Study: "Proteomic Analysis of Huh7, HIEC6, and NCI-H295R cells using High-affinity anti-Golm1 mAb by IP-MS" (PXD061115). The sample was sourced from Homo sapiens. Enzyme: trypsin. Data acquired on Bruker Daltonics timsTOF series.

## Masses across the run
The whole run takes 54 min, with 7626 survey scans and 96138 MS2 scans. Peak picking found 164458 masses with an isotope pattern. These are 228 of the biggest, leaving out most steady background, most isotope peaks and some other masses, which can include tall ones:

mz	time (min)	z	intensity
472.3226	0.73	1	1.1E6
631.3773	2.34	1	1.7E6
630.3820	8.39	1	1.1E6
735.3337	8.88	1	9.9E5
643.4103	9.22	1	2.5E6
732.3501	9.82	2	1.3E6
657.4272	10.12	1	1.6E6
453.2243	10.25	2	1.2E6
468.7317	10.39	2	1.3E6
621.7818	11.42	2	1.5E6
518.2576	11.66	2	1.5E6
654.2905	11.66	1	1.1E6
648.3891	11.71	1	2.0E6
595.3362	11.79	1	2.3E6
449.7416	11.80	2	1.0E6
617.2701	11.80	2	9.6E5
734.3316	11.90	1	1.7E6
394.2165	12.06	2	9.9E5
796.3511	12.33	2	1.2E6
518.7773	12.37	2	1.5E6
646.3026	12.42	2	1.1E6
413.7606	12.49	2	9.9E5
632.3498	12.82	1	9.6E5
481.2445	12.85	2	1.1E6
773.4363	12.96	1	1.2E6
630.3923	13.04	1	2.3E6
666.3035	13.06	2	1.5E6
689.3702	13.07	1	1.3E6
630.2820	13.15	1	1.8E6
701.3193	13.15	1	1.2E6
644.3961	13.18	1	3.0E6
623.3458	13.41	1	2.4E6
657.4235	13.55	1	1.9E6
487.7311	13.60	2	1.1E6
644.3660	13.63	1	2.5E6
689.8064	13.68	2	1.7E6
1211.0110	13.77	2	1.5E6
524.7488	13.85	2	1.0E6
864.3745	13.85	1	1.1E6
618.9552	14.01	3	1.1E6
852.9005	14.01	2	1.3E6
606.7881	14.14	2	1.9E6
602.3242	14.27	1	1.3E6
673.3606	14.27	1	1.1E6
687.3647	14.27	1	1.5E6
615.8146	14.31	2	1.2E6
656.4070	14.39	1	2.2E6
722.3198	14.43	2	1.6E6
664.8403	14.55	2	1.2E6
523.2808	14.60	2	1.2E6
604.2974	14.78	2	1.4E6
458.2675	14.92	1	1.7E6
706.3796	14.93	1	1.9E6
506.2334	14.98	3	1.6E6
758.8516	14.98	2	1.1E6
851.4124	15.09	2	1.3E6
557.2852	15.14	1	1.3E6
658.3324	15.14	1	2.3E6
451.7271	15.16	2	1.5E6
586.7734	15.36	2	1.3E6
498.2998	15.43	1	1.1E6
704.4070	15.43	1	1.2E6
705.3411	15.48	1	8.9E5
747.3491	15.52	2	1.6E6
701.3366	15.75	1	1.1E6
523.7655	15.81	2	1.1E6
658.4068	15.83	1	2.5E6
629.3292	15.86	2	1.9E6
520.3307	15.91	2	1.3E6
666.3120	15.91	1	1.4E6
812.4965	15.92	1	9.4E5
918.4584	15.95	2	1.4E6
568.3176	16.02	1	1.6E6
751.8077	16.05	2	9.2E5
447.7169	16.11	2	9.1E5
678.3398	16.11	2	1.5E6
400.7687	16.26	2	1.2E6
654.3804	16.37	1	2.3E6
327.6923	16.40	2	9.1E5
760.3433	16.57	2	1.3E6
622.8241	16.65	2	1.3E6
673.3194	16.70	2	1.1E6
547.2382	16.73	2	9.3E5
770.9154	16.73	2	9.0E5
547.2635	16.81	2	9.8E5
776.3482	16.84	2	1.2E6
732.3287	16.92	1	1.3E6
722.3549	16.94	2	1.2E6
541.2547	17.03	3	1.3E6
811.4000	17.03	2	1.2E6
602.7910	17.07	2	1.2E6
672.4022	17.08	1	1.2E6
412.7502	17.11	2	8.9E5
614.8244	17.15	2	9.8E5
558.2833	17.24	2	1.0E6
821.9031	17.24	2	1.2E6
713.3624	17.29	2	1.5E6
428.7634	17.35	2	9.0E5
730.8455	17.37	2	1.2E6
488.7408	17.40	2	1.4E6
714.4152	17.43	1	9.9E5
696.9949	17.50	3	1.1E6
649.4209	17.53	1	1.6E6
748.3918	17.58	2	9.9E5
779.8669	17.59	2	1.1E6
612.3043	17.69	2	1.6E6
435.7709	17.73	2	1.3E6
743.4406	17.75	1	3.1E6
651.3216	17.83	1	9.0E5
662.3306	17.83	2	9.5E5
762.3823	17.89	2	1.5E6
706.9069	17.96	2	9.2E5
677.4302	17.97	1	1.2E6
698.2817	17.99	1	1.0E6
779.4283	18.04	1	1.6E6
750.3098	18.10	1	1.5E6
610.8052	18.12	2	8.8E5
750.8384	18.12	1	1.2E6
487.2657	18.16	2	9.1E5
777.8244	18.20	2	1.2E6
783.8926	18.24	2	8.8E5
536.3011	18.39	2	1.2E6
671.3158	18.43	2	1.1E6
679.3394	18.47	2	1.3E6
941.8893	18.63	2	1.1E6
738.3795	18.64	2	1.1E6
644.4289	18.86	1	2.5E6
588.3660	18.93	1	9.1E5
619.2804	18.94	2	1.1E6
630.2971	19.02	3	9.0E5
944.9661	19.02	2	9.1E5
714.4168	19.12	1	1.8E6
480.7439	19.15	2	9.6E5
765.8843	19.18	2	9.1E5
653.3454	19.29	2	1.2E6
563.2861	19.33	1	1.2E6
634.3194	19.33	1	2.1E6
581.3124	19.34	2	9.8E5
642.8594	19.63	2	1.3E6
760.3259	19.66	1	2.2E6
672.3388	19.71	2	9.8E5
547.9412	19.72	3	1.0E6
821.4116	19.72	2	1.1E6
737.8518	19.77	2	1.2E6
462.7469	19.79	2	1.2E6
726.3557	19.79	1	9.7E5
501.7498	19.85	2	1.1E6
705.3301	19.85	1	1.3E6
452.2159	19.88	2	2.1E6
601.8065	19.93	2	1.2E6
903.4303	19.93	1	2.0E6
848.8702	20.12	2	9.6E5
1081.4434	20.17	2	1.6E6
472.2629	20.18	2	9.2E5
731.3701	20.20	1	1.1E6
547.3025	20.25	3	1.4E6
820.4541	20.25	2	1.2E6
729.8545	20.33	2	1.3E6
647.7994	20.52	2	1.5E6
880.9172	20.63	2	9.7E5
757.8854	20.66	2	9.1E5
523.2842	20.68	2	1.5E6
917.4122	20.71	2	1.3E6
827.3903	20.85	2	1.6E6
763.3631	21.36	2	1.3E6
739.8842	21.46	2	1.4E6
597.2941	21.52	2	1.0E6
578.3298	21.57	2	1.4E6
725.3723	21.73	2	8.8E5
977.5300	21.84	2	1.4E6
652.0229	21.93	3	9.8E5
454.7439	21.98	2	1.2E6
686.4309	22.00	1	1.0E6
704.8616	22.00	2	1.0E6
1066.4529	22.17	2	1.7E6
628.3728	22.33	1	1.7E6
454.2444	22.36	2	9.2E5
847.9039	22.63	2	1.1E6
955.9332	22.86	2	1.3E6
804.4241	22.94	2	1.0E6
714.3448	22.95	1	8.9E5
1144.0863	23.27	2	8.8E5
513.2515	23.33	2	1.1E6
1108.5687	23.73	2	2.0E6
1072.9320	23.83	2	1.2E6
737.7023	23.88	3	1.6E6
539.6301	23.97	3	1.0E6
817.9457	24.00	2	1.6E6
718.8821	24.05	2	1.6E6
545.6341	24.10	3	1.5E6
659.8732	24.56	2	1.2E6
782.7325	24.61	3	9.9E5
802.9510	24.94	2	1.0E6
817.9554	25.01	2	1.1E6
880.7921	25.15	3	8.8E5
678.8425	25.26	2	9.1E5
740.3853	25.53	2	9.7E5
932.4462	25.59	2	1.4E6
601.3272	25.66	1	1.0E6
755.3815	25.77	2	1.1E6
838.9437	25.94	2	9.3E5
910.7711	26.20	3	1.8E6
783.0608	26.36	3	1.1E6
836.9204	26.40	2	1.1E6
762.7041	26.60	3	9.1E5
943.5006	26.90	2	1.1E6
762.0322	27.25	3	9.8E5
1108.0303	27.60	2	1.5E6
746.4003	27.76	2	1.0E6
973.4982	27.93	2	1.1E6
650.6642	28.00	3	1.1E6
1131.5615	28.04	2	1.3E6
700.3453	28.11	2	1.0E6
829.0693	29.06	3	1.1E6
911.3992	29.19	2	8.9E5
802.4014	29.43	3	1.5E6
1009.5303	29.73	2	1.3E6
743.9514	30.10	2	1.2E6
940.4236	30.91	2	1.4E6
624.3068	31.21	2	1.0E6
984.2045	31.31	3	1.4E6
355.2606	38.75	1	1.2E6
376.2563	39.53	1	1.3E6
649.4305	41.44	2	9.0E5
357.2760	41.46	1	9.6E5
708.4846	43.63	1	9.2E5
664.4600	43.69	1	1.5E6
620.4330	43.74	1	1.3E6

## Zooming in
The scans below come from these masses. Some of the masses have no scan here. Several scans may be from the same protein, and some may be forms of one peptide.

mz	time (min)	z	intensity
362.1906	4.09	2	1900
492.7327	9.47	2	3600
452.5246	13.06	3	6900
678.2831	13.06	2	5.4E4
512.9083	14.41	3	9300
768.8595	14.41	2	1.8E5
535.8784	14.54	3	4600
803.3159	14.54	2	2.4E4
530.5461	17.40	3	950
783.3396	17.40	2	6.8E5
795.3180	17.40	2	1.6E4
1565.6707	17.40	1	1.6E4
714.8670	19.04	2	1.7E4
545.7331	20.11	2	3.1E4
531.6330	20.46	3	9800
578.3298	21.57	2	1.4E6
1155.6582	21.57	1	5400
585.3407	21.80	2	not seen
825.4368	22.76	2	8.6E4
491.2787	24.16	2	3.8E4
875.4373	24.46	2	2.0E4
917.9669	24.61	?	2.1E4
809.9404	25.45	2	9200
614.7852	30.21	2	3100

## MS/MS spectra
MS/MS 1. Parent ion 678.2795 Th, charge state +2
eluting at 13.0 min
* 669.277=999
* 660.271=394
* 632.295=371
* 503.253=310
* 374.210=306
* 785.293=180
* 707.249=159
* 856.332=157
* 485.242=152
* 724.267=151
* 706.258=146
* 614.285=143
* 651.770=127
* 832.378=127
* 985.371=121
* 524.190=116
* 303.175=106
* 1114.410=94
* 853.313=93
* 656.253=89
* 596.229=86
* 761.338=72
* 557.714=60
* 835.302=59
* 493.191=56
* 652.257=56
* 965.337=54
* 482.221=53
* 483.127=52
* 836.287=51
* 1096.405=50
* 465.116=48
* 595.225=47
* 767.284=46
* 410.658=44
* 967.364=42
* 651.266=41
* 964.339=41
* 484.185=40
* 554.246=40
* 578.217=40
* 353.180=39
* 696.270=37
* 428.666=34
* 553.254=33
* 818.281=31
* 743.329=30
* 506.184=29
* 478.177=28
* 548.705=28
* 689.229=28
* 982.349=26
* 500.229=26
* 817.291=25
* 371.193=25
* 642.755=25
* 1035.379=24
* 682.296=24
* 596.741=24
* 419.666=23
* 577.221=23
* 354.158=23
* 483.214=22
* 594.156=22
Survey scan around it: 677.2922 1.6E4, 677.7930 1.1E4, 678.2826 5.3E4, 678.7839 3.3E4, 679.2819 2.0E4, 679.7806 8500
Peptide call: QLEEAEEEAQR plus an aluminium ion in place of three protons (+23.958 Da), site not determined - 90%
Peak identities:
* 669.277 = precursor-18^2+
* 632.295 = y5
* 503.253 = y4
* 374.210 = y3
* 707.249 = b6-17
* 485.242 = y4-18
* 724.267 = b6
* 706.258 = b6-18
* 614.285 = y5-18
* 832.378 = y7
* 985.371 = y8
* 524.190 = b4
* 303.175 = y2
* 1114.410 = y9
* 853.313 = b7
* 761.338 = y6
* 557.714 = y9^2+
* 835.302 = b7-18
* 493.191 = y8^2+
* 965.337 = b8-17
* 483.127 = internal EE(+23.96)AE
* 836.287 = b7-17
* 1096.405 = y9-18
* 595.225 = b5
* 967.364 = y8-18
* 964.339 = b8-18
* 484.185 = y8-18^2+
* 353.180 = b3-18
* 696.270 = a6
* 743.329 = y6-18
* 506.184 = b4-18
* 548.705 = y9-18^2+
* 982.349 = b8
* 371.193 = b3
* 1035.379 = b9-18
* 577.221 = b5-18
* 354.158 = b3-17

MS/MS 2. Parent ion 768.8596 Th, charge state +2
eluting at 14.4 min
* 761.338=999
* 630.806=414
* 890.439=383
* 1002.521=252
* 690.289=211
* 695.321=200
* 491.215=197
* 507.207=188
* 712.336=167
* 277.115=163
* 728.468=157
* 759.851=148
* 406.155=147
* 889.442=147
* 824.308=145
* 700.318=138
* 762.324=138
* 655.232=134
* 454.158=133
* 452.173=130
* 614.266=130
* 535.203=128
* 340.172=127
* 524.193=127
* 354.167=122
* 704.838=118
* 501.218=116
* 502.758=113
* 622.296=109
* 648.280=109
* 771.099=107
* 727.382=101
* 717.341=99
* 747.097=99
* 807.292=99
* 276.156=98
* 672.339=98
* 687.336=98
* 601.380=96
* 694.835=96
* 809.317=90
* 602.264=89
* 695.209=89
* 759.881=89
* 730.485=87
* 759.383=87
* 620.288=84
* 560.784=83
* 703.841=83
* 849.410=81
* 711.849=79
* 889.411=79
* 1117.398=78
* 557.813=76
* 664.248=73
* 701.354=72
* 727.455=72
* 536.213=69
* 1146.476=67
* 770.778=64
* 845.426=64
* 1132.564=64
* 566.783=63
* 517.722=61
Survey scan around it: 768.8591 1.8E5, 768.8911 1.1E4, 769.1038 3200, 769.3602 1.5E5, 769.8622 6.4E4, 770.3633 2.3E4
Peptide call: FEEEIKAEQEER - 99%
Peak identities:
* 761.338 = y6
* 630.806 = y10^2+
* 1002.521 = y8
* 690.289 = y5
* 695.321 = y11^2+
* 507.207 = a4
* 277.115 = b2
* 759.851 = precursor-18^2+
* 406.155 = b3
* 889.442 = y7
* 535.203 = b4
* 501.218 = internal EEEI
* 622.296 = y10-17^2+
* 648.280 = b5
* 620.288 = a5

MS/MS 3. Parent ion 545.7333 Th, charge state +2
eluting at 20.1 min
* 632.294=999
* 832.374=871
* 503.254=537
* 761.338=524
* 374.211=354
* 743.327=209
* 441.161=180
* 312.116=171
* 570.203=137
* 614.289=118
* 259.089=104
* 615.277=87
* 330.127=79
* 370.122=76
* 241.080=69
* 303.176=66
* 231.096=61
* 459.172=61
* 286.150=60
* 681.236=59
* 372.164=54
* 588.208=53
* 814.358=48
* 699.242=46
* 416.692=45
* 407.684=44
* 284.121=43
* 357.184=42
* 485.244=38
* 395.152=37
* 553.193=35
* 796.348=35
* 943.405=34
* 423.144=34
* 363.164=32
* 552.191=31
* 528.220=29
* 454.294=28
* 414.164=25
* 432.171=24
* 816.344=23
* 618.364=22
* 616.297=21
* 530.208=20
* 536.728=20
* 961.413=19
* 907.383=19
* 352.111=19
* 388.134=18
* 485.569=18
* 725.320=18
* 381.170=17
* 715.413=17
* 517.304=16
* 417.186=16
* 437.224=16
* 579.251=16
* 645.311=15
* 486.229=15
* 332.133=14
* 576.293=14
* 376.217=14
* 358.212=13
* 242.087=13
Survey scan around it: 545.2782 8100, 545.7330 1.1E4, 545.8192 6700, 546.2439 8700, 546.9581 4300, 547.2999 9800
Against scan 1, the neutral mass is about 265.09 Da lighter. Shared peaks include that scan's y2, y3, y4, y5, y6 and y7. Moved by the same mass: that scan's b5 to 330.127 (b3 here), b6 to 459.172 (b4 here), b7 to 588.208 (b5 here).
Peptide call: EEAEEEAQR - 99%
Peak identities:
* 632.294 = y5
* 832.374 = y7
* 503.254 = y4
* 761.338 = y6
* 374.211 = y3
* 743.327 = y6-18
* 441.161 = b4-18
* 312.116 = b3-18
* 570.203 = b5-18
* 614.289 = y5-18
* 259.089 = b2
* 615.277 = y5-17
* 330.127 = b3
* 370.122 = internal EEE-18
* 241.080 = b2-18
* 303.176 = y2
* 231.096 = a2
* 459.172 = b4
* 286.150 = y2-17
* 372.164 = y6-18^2+
* 588.208 = b5
* 814.358 = y7-18
* 699.242 = b6-18
* 416.692 = y7^2+
* 407.684 = y7-18^2+
* 357.184 = y3-17
* 485.244 = y4-18
* 943.405 = y8-18
* 536.728 = precursor-18^2+
* 961.413 = y8
* 388.134 = internal EEE
* 381.170 = y6^2+
* 486.229 = y4-17

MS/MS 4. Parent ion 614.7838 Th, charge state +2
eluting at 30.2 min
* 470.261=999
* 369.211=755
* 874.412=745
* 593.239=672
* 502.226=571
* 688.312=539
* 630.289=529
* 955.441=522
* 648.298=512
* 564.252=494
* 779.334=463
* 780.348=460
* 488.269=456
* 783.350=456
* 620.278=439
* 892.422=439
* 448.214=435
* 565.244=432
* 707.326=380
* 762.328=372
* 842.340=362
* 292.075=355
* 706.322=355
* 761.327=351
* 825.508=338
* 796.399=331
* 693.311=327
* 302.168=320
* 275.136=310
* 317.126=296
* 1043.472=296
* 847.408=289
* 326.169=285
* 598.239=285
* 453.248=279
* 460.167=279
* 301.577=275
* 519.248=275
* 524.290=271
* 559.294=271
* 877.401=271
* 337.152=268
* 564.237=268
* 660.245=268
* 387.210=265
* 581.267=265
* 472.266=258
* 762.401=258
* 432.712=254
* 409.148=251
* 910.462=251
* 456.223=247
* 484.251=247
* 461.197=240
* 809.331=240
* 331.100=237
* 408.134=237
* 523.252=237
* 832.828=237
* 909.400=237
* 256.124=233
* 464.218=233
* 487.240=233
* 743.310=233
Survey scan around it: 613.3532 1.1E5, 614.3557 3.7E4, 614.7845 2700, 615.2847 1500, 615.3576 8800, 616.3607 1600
Peptide call: SVSLTC(+57.02)MINGF - 99%
Peak identities:
* 470.261 = b5-18
* 369.211 = b4-18
* 874.412 = b8-18
* 630.289 = b6-18
* 955.441 = y8
* 648.298 = b6
* 564.252 = y5-17
* 779.334 = b7
* 488.269 = b5
* 892.422 = b8
* 842.340 = y7
* 761.327 = b7-18
* 302.168 = internal SLT
* 337.152 = y3
* 581.267 = y5
* 256.124 = b3-18

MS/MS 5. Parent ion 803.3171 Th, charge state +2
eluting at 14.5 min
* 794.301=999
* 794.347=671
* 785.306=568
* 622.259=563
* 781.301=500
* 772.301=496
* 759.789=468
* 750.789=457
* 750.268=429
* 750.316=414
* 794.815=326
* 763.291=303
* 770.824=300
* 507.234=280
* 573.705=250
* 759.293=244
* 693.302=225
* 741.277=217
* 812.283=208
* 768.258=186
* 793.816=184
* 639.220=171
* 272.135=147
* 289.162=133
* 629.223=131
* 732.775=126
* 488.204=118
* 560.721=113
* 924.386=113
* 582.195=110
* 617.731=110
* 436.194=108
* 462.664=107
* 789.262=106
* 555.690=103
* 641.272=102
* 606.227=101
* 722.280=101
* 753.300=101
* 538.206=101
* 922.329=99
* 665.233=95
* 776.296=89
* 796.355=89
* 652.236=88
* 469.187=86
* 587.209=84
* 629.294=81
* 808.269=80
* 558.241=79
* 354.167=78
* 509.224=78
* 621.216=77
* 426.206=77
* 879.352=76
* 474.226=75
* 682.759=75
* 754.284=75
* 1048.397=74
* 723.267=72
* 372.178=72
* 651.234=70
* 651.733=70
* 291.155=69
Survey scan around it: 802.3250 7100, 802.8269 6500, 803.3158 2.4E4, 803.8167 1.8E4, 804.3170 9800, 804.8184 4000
Peptide call: ELEDATETADAM(+15.99)NR, carrying an aluminium ion in place of three protons (+23.958 Da) at an undetermined site - 90%
Peak identities:
* 794.301 = precursor-18^2+
* 794.347 = y7
* 622.259 = y5
* 794.815 = precursor-17^2+
* 507.234 = y4
* 693.302 = y6
* 812.283 = b7
* 272.135 = y2-17
* 289.162 = y2
* 582.195 = b5
* 617.731 = y11^2+
* 436.194 = y3
* 665.233 = b6-18
* 354.167 = b3-18
* 372.178 = b3

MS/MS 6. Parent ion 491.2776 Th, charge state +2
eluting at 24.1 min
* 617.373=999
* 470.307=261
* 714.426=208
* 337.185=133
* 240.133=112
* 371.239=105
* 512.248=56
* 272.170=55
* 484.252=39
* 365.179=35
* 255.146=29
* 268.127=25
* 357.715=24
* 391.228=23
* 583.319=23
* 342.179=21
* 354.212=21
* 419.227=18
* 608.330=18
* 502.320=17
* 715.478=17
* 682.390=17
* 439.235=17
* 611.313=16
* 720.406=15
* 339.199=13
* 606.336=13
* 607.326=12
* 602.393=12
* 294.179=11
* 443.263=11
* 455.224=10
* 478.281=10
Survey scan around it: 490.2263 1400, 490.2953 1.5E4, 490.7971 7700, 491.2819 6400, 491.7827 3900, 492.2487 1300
Peptide call: GD(-18.01)LPFVVPR - 85%
Peak identities:
* 617.373 = y5
* 470.307 = y4
* 714.426 = y6
* 337.185 = a4
* 240.133 = a3
* 371.239 = y3
* 512.248 = b5
* 272.170 = y2
* 484.252 = a5
* 365.179 = b4
* 255.146 = y2-17
* 268.127 = b3
* 357.715 = y6^2+
* 583.319 = a6
* 354.212 = y3-17
* 611.313 = b6
* 443.263 = internal PFVV
* 455.224 = internal D(-18.01)LPF

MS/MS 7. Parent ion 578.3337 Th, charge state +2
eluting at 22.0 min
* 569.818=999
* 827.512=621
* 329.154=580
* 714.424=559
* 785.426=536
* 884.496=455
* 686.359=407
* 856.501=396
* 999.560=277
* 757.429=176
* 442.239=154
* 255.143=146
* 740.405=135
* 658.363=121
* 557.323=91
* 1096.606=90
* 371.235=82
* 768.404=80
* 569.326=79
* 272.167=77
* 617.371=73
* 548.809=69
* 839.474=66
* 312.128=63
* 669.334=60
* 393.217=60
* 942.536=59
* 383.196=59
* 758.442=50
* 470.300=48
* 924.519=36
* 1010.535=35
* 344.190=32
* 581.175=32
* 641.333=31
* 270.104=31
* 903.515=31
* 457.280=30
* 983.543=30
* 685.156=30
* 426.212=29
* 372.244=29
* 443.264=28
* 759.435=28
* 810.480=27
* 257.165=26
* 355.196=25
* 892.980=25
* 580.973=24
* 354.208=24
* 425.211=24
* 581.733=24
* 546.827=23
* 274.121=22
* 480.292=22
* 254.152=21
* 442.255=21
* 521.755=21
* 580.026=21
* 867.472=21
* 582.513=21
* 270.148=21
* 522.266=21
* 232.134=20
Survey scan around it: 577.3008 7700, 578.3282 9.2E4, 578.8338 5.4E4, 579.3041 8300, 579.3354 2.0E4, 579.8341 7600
Against scan 6, the neutral mass is about 174.11 Da heavier. Shared peaks include that scan's y2, y3, y4, y5 and y6. Moved by the same mass: scan 6's b3 to 442.239 (b4 here), b5 to 686.359 (b6 here), b6 to 785.426 (b7 here).
Peptide call: RGDLPFVVPR - 99%
Peak identities:
* 569.818 = precursor-17^2+
* 827.512 = y7
* 329.154 = b3
* 714.424 = y6
* 785.426 = b7
* 884.496 = b8
* 686.359 = b6
* 856.501 = a8
* 999.560 = y9
* 757.429 = a7
* 442.239 = b4
* 255.143 = y2-17
* 658.363 = a6
* 371.235 = y3
* 768.404 = b7-17
* 569.326 = precursor-18^2+
* 272.167 = y2
* 617.371 = y5
* 312.128 = b3-17
* 669.334 = b6-17
* 393.217 = b7^2+
* 942.536 = y8
* 470.300 = y4
* 924.519 = y8-18
* 457.280 = internal LPFV
* 443.264 = internal PFVV
* 810.480 = y7-17
* 354.208 = y3-17
* 425.211 = b4-17
* 867.472 = b8-17
* 270.148 = b5^2+
* 522.266 = b5-17

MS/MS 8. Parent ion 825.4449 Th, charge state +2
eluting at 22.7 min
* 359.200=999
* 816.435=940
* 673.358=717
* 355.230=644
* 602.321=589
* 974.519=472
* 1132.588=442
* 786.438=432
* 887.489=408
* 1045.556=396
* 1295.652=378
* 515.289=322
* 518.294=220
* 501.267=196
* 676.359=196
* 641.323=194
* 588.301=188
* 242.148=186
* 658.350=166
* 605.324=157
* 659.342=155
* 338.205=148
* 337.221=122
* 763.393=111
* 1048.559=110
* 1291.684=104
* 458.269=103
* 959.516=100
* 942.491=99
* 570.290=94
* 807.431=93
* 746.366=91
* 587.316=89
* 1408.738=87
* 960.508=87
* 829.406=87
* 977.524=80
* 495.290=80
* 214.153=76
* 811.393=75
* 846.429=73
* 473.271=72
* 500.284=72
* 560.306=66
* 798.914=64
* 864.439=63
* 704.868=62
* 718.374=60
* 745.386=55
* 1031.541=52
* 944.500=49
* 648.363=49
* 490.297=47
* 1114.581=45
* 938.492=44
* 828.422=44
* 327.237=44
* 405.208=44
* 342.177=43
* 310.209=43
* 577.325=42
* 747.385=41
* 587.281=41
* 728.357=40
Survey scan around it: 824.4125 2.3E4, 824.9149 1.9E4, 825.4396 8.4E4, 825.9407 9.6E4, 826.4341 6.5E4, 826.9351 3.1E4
Peptide call: (+57.02)-ALIYTASSLASGVPSR - 55%
Peak identities:
* 359.200 = y3
* 816.435 = precursor-18^2+
* 673.358 = y7
* 355.230 = b3
* 602.321 = y6
* 1132.588 = y12
* 786.438 = y8
* 1295.652 = y13
* 515.289 = y5
* 518.294 = b4
* 242.148 = b2
* 337.221 = b3-18
* 1048.559 = b10
* 1291.684 = b13
* 458.269 = y4
* 959.516 = b9-18
* 942.491 = y10-18
* 1408.738 = y14
* 960.508 = y10
* 977.524 = b9
* 214.153 = a2
* 846.429 = b8-18
* 500.284 = b4-18
* 864.439 = b8
* 704.868 = y14^2+
* 1031.541 = y11
* 490.297 = a4
* 1114.581 = y12-18
* 327.237 = a3
* 342.177 = y3-17

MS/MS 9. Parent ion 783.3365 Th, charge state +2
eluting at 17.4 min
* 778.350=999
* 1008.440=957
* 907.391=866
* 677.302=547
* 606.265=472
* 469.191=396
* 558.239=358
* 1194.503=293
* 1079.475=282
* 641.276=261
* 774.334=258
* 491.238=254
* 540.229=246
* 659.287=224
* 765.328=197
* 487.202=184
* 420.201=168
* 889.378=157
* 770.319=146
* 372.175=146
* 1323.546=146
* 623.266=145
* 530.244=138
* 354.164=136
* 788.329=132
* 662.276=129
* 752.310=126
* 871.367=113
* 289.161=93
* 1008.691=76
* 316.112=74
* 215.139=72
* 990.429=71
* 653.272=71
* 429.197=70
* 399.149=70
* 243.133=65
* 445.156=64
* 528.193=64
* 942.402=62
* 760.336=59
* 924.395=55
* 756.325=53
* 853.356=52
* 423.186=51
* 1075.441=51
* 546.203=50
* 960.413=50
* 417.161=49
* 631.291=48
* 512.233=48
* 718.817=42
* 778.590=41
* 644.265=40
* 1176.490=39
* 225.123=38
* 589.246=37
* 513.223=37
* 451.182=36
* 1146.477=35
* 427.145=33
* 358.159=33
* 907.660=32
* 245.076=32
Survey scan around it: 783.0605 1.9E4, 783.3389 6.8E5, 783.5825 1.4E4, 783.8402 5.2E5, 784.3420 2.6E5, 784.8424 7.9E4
Peptide call: ELEDATETADAMNR - 99%
Peak identities:
* 778.350 = y7
* 1008.440 = y9
* 907.391 = y8
* 677.302 = y6
* 606.265 = y5
* 469.191 = b4-18
* 558.239 = b5
* 1194.503 = y11
* 1079.475 = y10
* 641.276 = b6-18
* 774.334 = precursor-18^2+
* 491.238 = y4
* 540.229 = b5-18
* 659.287 = b6
* 487.202 = b4
* 420.201 = y3
* 889.378 = b8
* 770.319 = b7-18
* 372.175 = b3
* 1323.546 = y12
* 530.244 = a5
* 354.164 = b3-18
* 788.329 = b7
* 662.276 = y12^2+
* 871.367 = b8-18
* 289.161 = y2
* 316.112 = internal EDA
* 215.139 = a2
* 990.429 = y9-18
* 653.272 = y12-18^2+
* 429.197 = internal LEDA
* 243.133 = b2
* 942.402 = b9-18
* 760.336 = y7-18
* 1075.441 = b10
* 960.413 = b9
* 417.161 = internal EDAT
* 631.291 = a6
* 718.817 = y13^2+
* 1176.490 = y11-18
* 225.123 = b2-18
* 1146.477 = b11
* 358.159 = internal LED
* 245.076 = internal ED

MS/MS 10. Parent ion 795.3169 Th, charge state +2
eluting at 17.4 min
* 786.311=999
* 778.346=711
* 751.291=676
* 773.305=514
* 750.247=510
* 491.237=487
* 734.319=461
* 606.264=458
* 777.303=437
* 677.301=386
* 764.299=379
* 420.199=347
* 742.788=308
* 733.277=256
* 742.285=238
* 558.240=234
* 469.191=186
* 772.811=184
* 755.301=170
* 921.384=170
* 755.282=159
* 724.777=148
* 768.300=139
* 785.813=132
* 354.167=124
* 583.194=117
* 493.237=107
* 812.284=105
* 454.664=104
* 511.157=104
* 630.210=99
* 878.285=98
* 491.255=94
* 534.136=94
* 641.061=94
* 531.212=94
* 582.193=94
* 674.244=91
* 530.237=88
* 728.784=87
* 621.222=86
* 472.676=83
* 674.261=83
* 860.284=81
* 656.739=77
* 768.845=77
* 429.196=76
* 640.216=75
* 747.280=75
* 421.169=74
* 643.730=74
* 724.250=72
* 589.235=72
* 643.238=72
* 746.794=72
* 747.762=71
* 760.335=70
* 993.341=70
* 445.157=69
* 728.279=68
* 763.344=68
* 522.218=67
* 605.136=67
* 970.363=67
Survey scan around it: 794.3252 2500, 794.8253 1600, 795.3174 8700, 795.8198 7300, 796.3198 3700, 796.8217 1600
Compared with scan 5, this peptide measures about 16.00 Da lighter. The peaks in common include scan 5's b7. Shifted by that mass: scan 5's y3 to 420.199, y4 to 491.237, y5 to 606.264, y6 to 677.301, y7 to 778.346.
Peptide call: ELEDATETADAMNR with an aluminium ion in place of three protons (+23.958 Da) (unlocalised) - 90%
Peak identities:
* 786.311 = precursor-18^2+
* 778.346 = y7
* 491.237 = y4
* 606.264 = y5
* 677.301 = y6
* 420.199 = y3
* 558.240 = b5
* 469.191 = b4-18
* 354.167 = b3-18
* 812.284 = b7
* 674.261 = y12^2+
* 429.196 = internal LEDA
* 589.235 = y5-17
* 760.335 = y7-18

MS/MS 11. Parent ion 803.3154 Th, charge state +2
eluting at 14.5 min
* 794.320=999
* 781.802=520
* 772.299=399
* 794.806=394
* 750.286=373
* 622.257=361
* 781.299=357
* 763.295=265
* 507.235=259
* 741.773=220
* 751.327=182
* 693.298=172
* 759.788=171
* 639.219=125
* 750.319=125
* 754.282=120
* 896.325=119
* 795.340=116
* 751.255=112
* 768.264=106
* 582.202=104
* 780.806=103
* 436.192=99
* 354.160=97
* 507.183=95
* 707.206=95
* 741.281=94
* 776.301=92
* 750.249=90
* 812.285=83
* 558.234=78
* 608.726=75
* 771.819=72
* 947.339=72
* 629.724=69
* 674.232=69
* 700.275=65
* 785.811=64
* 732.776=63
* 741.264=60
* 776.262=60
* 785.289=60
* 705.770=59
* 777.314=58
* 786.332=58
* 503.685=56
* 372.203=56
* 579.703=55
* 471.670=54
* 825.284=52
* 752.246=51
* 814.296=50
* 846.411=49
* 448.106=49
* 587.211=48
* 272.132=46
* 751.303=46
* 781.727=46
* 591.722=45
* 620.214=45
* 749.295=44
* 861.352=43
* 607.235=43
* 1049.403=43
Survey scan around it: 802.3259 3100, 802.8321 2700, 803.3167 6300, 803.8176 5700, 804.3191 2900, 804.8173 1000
The same precursor as scan 5 and at about the same time. A modification may sit on another residue here, which would move the fragments between the two sites. Recurring here: that scan's b7, y3, y4, y5 and y6.
Peptide call: ELEDATETADAM(+15.99)NR with an aluminium ion in place of three protons (+23.958 Da); the site is not settled - 90%
Peak identities:
* 794.320 = precursor-18^2+
* 794.806 = precursor-17^2+
* 622.257 = y5
* 507.235 = y4
* 693.298 = y6
* 436.192 = y3
* 354.160 = b3-18
* 812.285 = b7
* 558.234 = b5
* 608.726 = y11-18^2+
* 947.339 = y8
* 777.314 = y7-17
* 272.132 = y2-17

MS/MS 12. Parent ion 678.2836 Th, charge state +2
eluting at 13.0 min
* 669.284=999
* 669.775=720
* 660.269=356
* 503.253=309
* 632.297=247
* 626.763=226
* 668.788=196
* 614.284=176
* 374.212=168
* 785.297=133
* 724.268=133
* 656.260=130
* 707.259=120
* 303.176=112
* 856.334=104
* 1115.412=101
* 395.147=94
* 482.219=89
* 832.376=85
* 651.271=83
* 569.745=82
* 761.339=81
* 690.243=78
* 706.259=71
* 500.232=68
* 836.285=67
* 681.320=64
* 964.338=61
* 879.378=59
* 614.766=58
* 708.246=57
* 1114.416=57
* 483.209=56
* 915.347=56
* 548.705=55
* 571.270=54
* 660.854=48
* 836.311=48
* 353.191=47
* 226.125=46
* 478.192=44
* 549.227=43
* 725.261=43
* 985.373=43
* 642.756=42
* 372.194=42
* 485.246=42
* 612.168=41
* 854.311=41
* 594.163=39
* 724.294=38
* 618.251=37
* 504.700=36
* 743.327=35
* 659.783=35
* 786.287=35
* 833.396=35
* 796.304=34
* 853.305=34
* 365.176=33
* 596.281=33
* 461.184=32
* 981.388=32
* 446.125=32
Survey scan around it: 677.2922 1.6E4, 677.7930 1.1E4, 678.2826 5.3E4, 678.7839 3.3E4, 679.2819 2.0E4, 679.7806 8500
The same precursor as scan 1 and at about the same time. A modification may sit on another residue here, which would move the fragments between the two sites. Recurring here: that scan's b6, b7, y2, y3, y4, y5, y8 and y9.
Peptide call: QLEEAEEEAQR with an aluminium ion in place of three protons (+23.958 Da); the site is not settled - 90%
Peak identities:
* 669.284 = precursor-18^2+
* 669.775 = precursor-17^2+
* 503.253 = y4
* 632.297 = y5
* 614.284 = y5-18
* 374.212 = y3
* 785.297 = y6
* 724.268 = b6
* 303.176 = y2
* 856.334 = y7
* 482.219 = b4-18
* 706.259 = b6-18
* 500.232 = b4
* 836.285 = b7-17
* 964.338 = b8-18
* 1114.416 = y9
* 483.209 = b4-17
* 548.705 = y9-18^2+
* 571.270 = b5
* 985.373 = y8
* 485.246 = y4-18
* 853.305 = b7

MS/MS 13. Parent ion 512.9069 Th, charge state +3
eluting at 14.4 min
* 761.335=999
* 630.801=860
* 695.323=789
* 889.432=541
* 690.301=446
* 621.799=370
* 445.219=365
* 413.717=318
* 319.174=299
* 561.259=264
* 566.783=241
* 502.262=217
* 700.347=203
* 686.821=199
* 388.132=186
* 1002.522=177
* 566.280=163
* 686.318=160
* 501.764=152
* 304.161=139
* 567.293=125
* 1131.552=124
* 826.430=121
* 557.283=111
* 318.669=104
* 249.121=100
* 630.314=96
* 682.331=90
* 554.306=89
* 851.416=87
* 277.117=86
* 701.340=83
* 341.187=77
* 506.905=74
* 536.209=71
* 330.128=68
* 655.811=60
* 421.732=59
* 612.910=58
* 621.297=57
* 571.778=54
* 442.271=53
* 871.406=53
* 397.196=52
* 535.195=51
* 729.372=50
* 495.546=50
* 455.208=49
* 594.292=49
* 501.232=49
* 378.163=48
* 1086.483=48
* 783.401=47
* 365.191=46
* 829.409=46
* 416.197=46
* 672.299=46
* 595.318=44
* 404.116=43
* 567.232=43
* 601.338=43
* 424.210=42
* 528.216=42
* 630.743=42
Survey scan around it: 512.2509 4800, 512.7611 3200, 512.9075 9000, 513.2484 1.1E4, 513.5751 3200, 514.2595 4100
The same neutral mass as scan 2, at another charge and at about the same time. The peaks in common include scan 2's b2, b4, y5, y6, y7, y8, y10^2+ and y11^2+.
Peptide call: FEEEIKAEQEER - 99%
Peak identities:
* 761.335 = y6
* 630.801 = y10^2+
* 695.323 = y11^2+
* 889.432 = y7
* 690.301 = y5
* 621.799 = y10-18^2+
* 445.219 = y7^2+
* 561.259 = y4
* 686.821 = y11-17^2+
* 388.132 = internal EEE
* 1002.522 = y8
* 566.280 = y9^2+
* 686.318 = y11-18^2+
* 501.764 = y8^2+
* 304.161 = y2
* 1131.552 = y9
* 557.283 = y9-18^2+
* 249.121 = a2
* 277.117 = b2
* 506.905 = precursor-18^3+
* 535.195 = b4
* 378.163 = a3
* 829.409 = b7-18
* 672.299 = y5-18
* 424.210 = b7^2+

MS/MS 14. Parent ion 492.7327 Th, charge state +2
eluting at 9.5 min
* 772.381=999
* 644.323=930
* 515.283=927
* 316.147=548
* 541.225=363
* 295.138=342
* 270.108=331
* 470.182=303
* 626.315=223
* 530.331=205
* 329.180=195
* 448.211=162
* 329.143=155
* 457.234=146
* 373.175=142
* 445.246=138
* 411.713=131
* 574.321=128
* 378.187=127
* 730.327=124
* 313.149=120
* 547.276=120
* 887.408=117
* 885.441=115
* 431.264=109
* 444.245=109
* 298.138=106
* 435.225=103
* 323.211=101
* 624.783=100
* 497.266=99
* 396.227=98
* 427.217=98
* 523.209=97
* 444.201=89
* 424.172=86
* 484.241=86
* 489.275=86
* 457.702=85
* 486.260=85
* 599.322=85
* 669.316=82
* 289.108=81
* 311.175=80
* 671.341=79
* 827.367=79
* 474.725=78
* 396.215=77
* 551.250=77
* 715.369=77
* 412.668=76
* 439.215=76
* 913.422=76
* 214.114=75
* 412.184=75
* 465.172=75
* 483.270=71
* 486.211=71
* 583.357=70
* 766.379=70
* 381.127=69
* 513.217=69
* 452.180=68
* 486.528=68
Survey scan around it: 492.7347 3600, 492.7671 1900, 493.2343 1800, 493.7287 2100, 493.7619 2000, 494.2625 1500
Peptide call: (+26.02)-ADGAEAKPAE - 90%
Peak identities:
* 772.381 = y8
* 644.323 = y6
* 515.283 = y5
* 316.147 = y3
* 541.225 = b6
* 270.108 = b3
* 470.182 = b5
* 626.315 = y6-18
* 329.180 = internal EAK
* 329.143 = internal GAEA
* 378.187 = y8-17^2+
* 887.408 = y9
* 444.245 = y4
* 298.138 = y3-18
* 497.266 = y5-18
* 427.217 = y4-17
* 523.209 = b6-18
* 444.201 = y9^2+
* 669.316 = b7
* 715.369 = y7
* 766.379 = b8
* 452.180 = b5-18

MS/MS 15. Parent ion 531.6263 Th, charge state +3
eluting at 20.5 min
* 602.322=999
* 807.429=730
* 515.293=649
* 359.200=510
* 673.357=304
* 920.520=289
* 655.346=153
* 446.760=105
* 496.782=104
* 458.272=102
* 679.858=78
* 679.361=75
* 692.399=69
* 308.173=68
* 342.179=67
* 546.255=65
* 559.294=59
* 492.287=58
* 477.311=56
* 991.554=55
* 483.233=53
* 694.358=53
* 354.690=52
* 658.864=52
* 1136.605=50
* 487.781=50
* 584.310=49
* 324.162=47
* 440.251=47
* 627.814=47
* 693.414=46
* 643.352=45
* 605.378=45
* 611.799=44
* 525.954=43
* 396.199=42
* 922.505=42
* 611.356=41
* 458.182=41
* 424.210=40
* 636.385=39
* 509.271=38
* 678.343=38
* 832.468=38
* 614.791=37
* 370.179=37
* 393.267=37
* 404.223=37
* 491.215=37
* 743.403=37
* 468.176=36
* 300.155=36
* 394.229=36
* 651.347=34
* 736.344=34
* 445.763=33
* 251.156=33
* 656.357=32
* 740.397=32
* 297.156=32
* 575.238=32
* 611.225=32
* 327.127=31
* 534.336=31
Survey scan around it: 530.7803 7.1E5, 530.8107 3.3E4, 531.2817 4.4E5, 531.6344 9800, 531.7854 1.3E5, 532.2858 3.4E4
Peptide call: ALIYTASSLASGVPSR - 90%
Peak identities:
* 602.322 = y6
* 807.429 = b8
* 515.293 = y5
* 359.200 = y3
* 673.357 = y7
* 920.520 = b9
* 655.346 = y7-18
* 458.272 = y4
* 342.179 = y3-17
* 991.554 = b10
* 584.310 = y6-18
* 525.954 = precursor-17^3+

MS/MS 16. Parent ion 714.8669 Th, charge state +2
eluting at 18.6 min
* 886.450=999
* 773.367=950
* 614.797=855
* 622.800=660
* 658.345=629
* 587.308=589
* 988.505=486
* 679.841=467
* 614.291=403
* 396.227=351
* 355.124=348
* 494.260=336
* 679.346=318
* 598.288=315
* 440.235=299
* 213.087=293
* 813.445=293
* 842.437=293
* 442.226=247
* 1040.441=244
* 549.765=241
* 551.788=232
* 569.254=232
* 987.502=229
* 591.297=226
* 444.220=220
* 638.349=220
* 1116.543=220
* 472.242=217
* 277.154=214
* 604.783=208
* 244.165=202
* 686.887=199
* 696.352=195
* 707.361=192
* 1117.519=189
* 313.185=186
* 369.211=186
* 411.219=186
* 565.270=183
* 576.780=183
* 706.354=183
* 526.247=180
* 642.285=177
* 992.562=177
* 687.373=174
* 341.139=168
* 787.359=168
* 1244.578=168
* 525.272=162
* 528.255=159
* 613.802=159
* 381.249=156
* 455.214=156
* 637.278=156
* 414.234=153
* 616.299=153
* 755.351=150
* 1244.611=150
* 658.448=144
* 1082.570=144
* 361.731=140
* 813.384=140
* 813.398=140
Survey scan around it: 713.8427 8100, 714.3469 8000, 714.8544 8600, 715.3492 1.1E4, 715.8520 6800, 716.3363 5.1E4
Peptide call: ALQETIDAFHQR - 99%
Peak identities:
* 886.450 = y7
* 773.367 = y6
* 622.800 = y10^2+
* 658.345 = y5
* 587.308 = y4
* 679.841 = y11^2+ 13C
* 614.291 = y10-17^2+
* 494.260 = y8^2+
* 679.346 = y11^2+
* 440.235 = y3
* 842.437 = b8
* 442.226 = b4
* 549.765 = y9-18^2+
* 987.502 = y8
* 638.349 = b6-18
* 1116.543 = y9
* 472.242 = internal LQET
* 313.185 = b3
* 706.354 = precursor-17^2+
* 526.247 = b5-17
* 525.272 = b5-18
* 613.802 = y10-18^2+
* 414.234 = a4
* 755.351 = y6-18
* 1244.611 = y10

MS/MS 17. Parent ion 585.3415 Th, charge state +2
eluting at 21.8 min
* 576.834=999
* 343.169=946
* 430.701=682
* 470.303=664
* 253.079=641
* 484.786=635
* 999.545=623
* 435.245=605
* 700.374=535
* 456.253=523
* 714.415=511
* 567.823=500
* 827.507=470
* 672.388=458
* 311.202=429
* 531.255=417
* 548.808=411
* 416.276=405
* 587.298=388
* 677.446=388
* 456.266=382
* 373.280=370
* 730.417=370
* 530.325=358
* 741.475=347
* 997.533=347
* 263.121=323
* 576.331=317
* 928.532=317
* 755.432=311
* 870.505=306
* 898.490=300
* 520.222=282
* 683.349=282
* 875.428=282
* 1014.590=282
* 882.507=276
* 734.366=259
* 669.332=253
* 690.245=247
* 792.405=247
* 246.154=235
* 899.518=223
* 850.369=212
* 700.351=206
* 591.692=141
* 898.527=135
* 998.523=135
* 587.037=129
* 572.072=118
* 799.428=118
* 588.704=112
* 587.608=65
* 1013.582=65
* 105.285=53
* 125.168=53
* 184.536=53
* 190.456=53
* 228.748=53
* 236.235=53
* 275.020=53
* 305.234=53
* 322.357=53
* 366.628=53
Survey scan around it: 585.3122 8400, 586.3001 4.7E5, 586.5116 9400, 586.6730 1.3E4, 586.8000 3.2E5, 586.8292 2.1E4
Compared with scan 7, the neutral mass is about 14.02 Da heavier. The peaks in common include scan 7's y4, y6, y7 and y9. Shifted by that mass: that scan's b3 to 343.169, b4 to 456.253, b6 to 700.374, b7 to 799.428.
Peptide call: R(+14.02)GDLPFVVPR - 80% or RGD(+14.02)LPFVVPR - 10%
Peak identities under the best match:
* 576.834 = precursor-17^2+
* 343.169 = b3
* 470.303 = y4
* 999.545 = y9
* 700.374 = b6
* 456.253 = b4
* 714.415 = y6
* 827.507 = y7
* 576.331 = precursor-18^2+
* 898.490 = b8
* 683.349 = b6-17
* 799.428 = b7

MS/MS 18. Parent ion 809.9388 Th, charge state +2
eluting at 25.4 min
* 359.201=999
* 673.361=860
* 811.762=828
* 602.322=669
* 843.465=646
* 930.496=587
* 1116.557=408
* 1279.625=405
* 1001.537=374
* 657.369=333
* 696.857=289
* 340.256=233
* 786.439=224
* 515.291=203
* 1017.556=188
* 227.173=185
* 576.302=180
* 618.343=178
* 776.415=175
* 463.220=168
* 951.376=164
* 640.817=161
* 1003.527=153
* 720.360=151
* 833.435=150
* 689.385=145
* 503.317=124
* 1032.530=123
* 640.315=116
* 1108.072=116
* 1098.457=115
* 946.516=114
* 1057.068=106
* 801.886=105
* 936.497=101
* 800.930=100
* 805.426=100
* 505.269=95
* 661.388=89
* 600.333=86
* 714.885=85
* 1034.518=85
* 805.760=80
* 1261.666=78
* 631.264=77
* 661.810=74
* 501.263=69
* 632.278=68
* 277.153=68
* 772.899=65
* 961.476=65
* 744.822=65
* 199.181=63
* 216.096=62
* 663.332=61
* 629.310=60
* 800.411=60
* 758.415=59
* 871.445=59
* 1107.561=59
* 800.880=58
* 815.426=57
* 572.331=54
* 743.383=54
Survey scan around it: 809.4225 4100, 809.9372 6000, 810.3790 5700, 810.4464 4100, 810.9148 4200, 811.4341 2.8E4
Peptide call: (+26.02)-ALIYTASSLASGVPSR - 35%
Peak identities:
* 359.201 = y3
* 673.361 = y7
* 602.322 = y6
* 786.439 = y8
* 515.291 = y5
* 1017.556 = b10
* 833.435 = b8
* 946.516 = b9
* 800.930 = precursor-18^2+
* 216.096 = internal ASG
* 815.426 = b8-18

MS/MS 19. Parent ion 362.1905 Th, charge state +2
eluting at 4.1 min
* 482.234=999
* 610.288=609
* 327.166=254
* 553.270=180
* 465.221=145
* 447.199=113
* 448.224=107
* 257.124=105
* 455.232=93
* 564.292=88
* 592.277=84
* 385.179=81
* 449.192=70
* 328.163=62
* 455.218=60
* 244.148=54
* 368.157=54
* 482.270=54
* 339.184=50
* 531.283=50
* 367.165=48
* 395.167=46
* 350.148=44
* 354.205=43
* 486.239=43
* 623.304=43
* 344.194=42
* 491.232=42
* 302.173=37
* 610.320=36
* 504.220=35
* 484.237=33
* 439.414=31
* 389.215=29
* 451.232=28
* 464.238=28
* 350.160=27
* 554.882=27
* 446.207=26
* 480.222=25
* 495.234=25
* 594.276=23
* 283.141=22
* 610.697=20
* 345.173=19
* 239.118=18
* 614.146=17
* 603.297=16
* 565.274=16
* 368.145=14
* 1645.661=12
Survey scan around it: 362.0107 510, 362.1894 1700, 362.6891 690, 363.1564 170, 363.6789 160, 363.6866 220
Peptide call: LGAPQTH - 99%
Peak identities:
* 482.234 = y4
* 610.288 = y6
* 327.166 = internal PQT
* 553.270 = y5
* 257.124 = y2
* 592.277 = y6-18
* 385.179 = y3
* 368.157 = y3-17

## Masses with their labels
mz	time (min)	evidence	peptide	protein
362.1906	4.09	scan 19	LGAPQTH	EFHD2 (or a close relative)
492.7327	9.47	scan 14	(+26.02)-ADGAEAKPAE	MYH9
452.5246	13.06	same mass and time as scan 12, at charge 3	QLEEAEEEAQR + an aluminium ion in place of three protons (+23.958 Da) (site open)	MYH9
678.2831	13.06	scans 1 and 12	QLEEAEEEAQR with an aluminium ion in place of three protons (+23.958 Da); the site is not settled	MYH9
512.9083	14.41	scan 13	FEEEIKAEQEER	EFHD2
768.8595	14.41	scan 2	FEEEIKAEQEER	EFHD2
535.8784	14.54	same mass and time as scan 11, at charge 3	ELEDATETADAM(+15.99)NR and an aluminium ion in place of three protons (+23.958 Da), position not fixed by the fragments	MYH9
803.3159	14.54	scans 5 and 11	ELEDATETADAM(+15.99)NR with an aluminium ion in place of three protons (+23.958 Da); the site is not settled	MYH9
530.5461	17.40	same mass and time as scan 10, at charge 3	ELEDATETADAMNR plus an aluminium ion in place of three protons (+23.958 Da), site not determined	MYH9
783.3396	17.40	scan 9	ELEDATETADAMNR	MYH9
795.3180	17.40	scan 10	ELEDATETADAMNR with an aluminium ion in place of three protons (+23.958 Da); the site is not settled	MYH9
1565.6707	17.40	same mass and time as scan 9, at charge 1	ELEDATETADAMNR	MYH9
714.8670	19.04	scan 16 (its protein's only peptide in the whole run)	ALQETIDAFHQR	FGD4 (rests on one peptide)
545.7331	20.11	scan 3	EEAEEEAQR	MYH9
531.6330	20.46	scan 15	ALIYTASSLASGVPSR	-
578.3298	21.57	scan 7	RGDLPFVVPR	MYH9
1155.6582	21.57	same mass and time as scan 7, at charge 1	RGDLPFVVPR	MYH9
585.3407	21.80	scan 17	R(+14.02)GDLPFVVPR (site uncertain)	MYH9
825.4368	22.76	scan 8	(+57.02)-ALIYTASSLASGVPSR (uncertain)	-
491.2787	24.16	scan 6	GD(-18.01)LPFVVPR	MYH9
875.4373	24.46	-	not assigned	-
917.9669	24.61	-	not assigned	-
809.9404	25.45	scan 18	(+26.02)-ALIYTASSLASGVPSR (only a guess)	-
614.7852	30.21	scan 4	SVSLTC(+57.02)MINGF	-

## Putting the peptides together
- Scans 1, 3, 5, 6, 7, 9, 10, 11, 12, 14 and 17: 6 peptides of Myosin-9 (MYH9, P35579). These scans cover residues 1878-1888, 1899-1912, 1923-1932 and 1951-1960 of its 1960 residues.
- Scans 2, 13 and 19: 2 peptides of EF-hand domain-containing protein D2 (EFHD2, Q96C19). These scans cover residues 124-130 and 207-218 of its 240 residues. 1 of the peptides could also come from a close relative.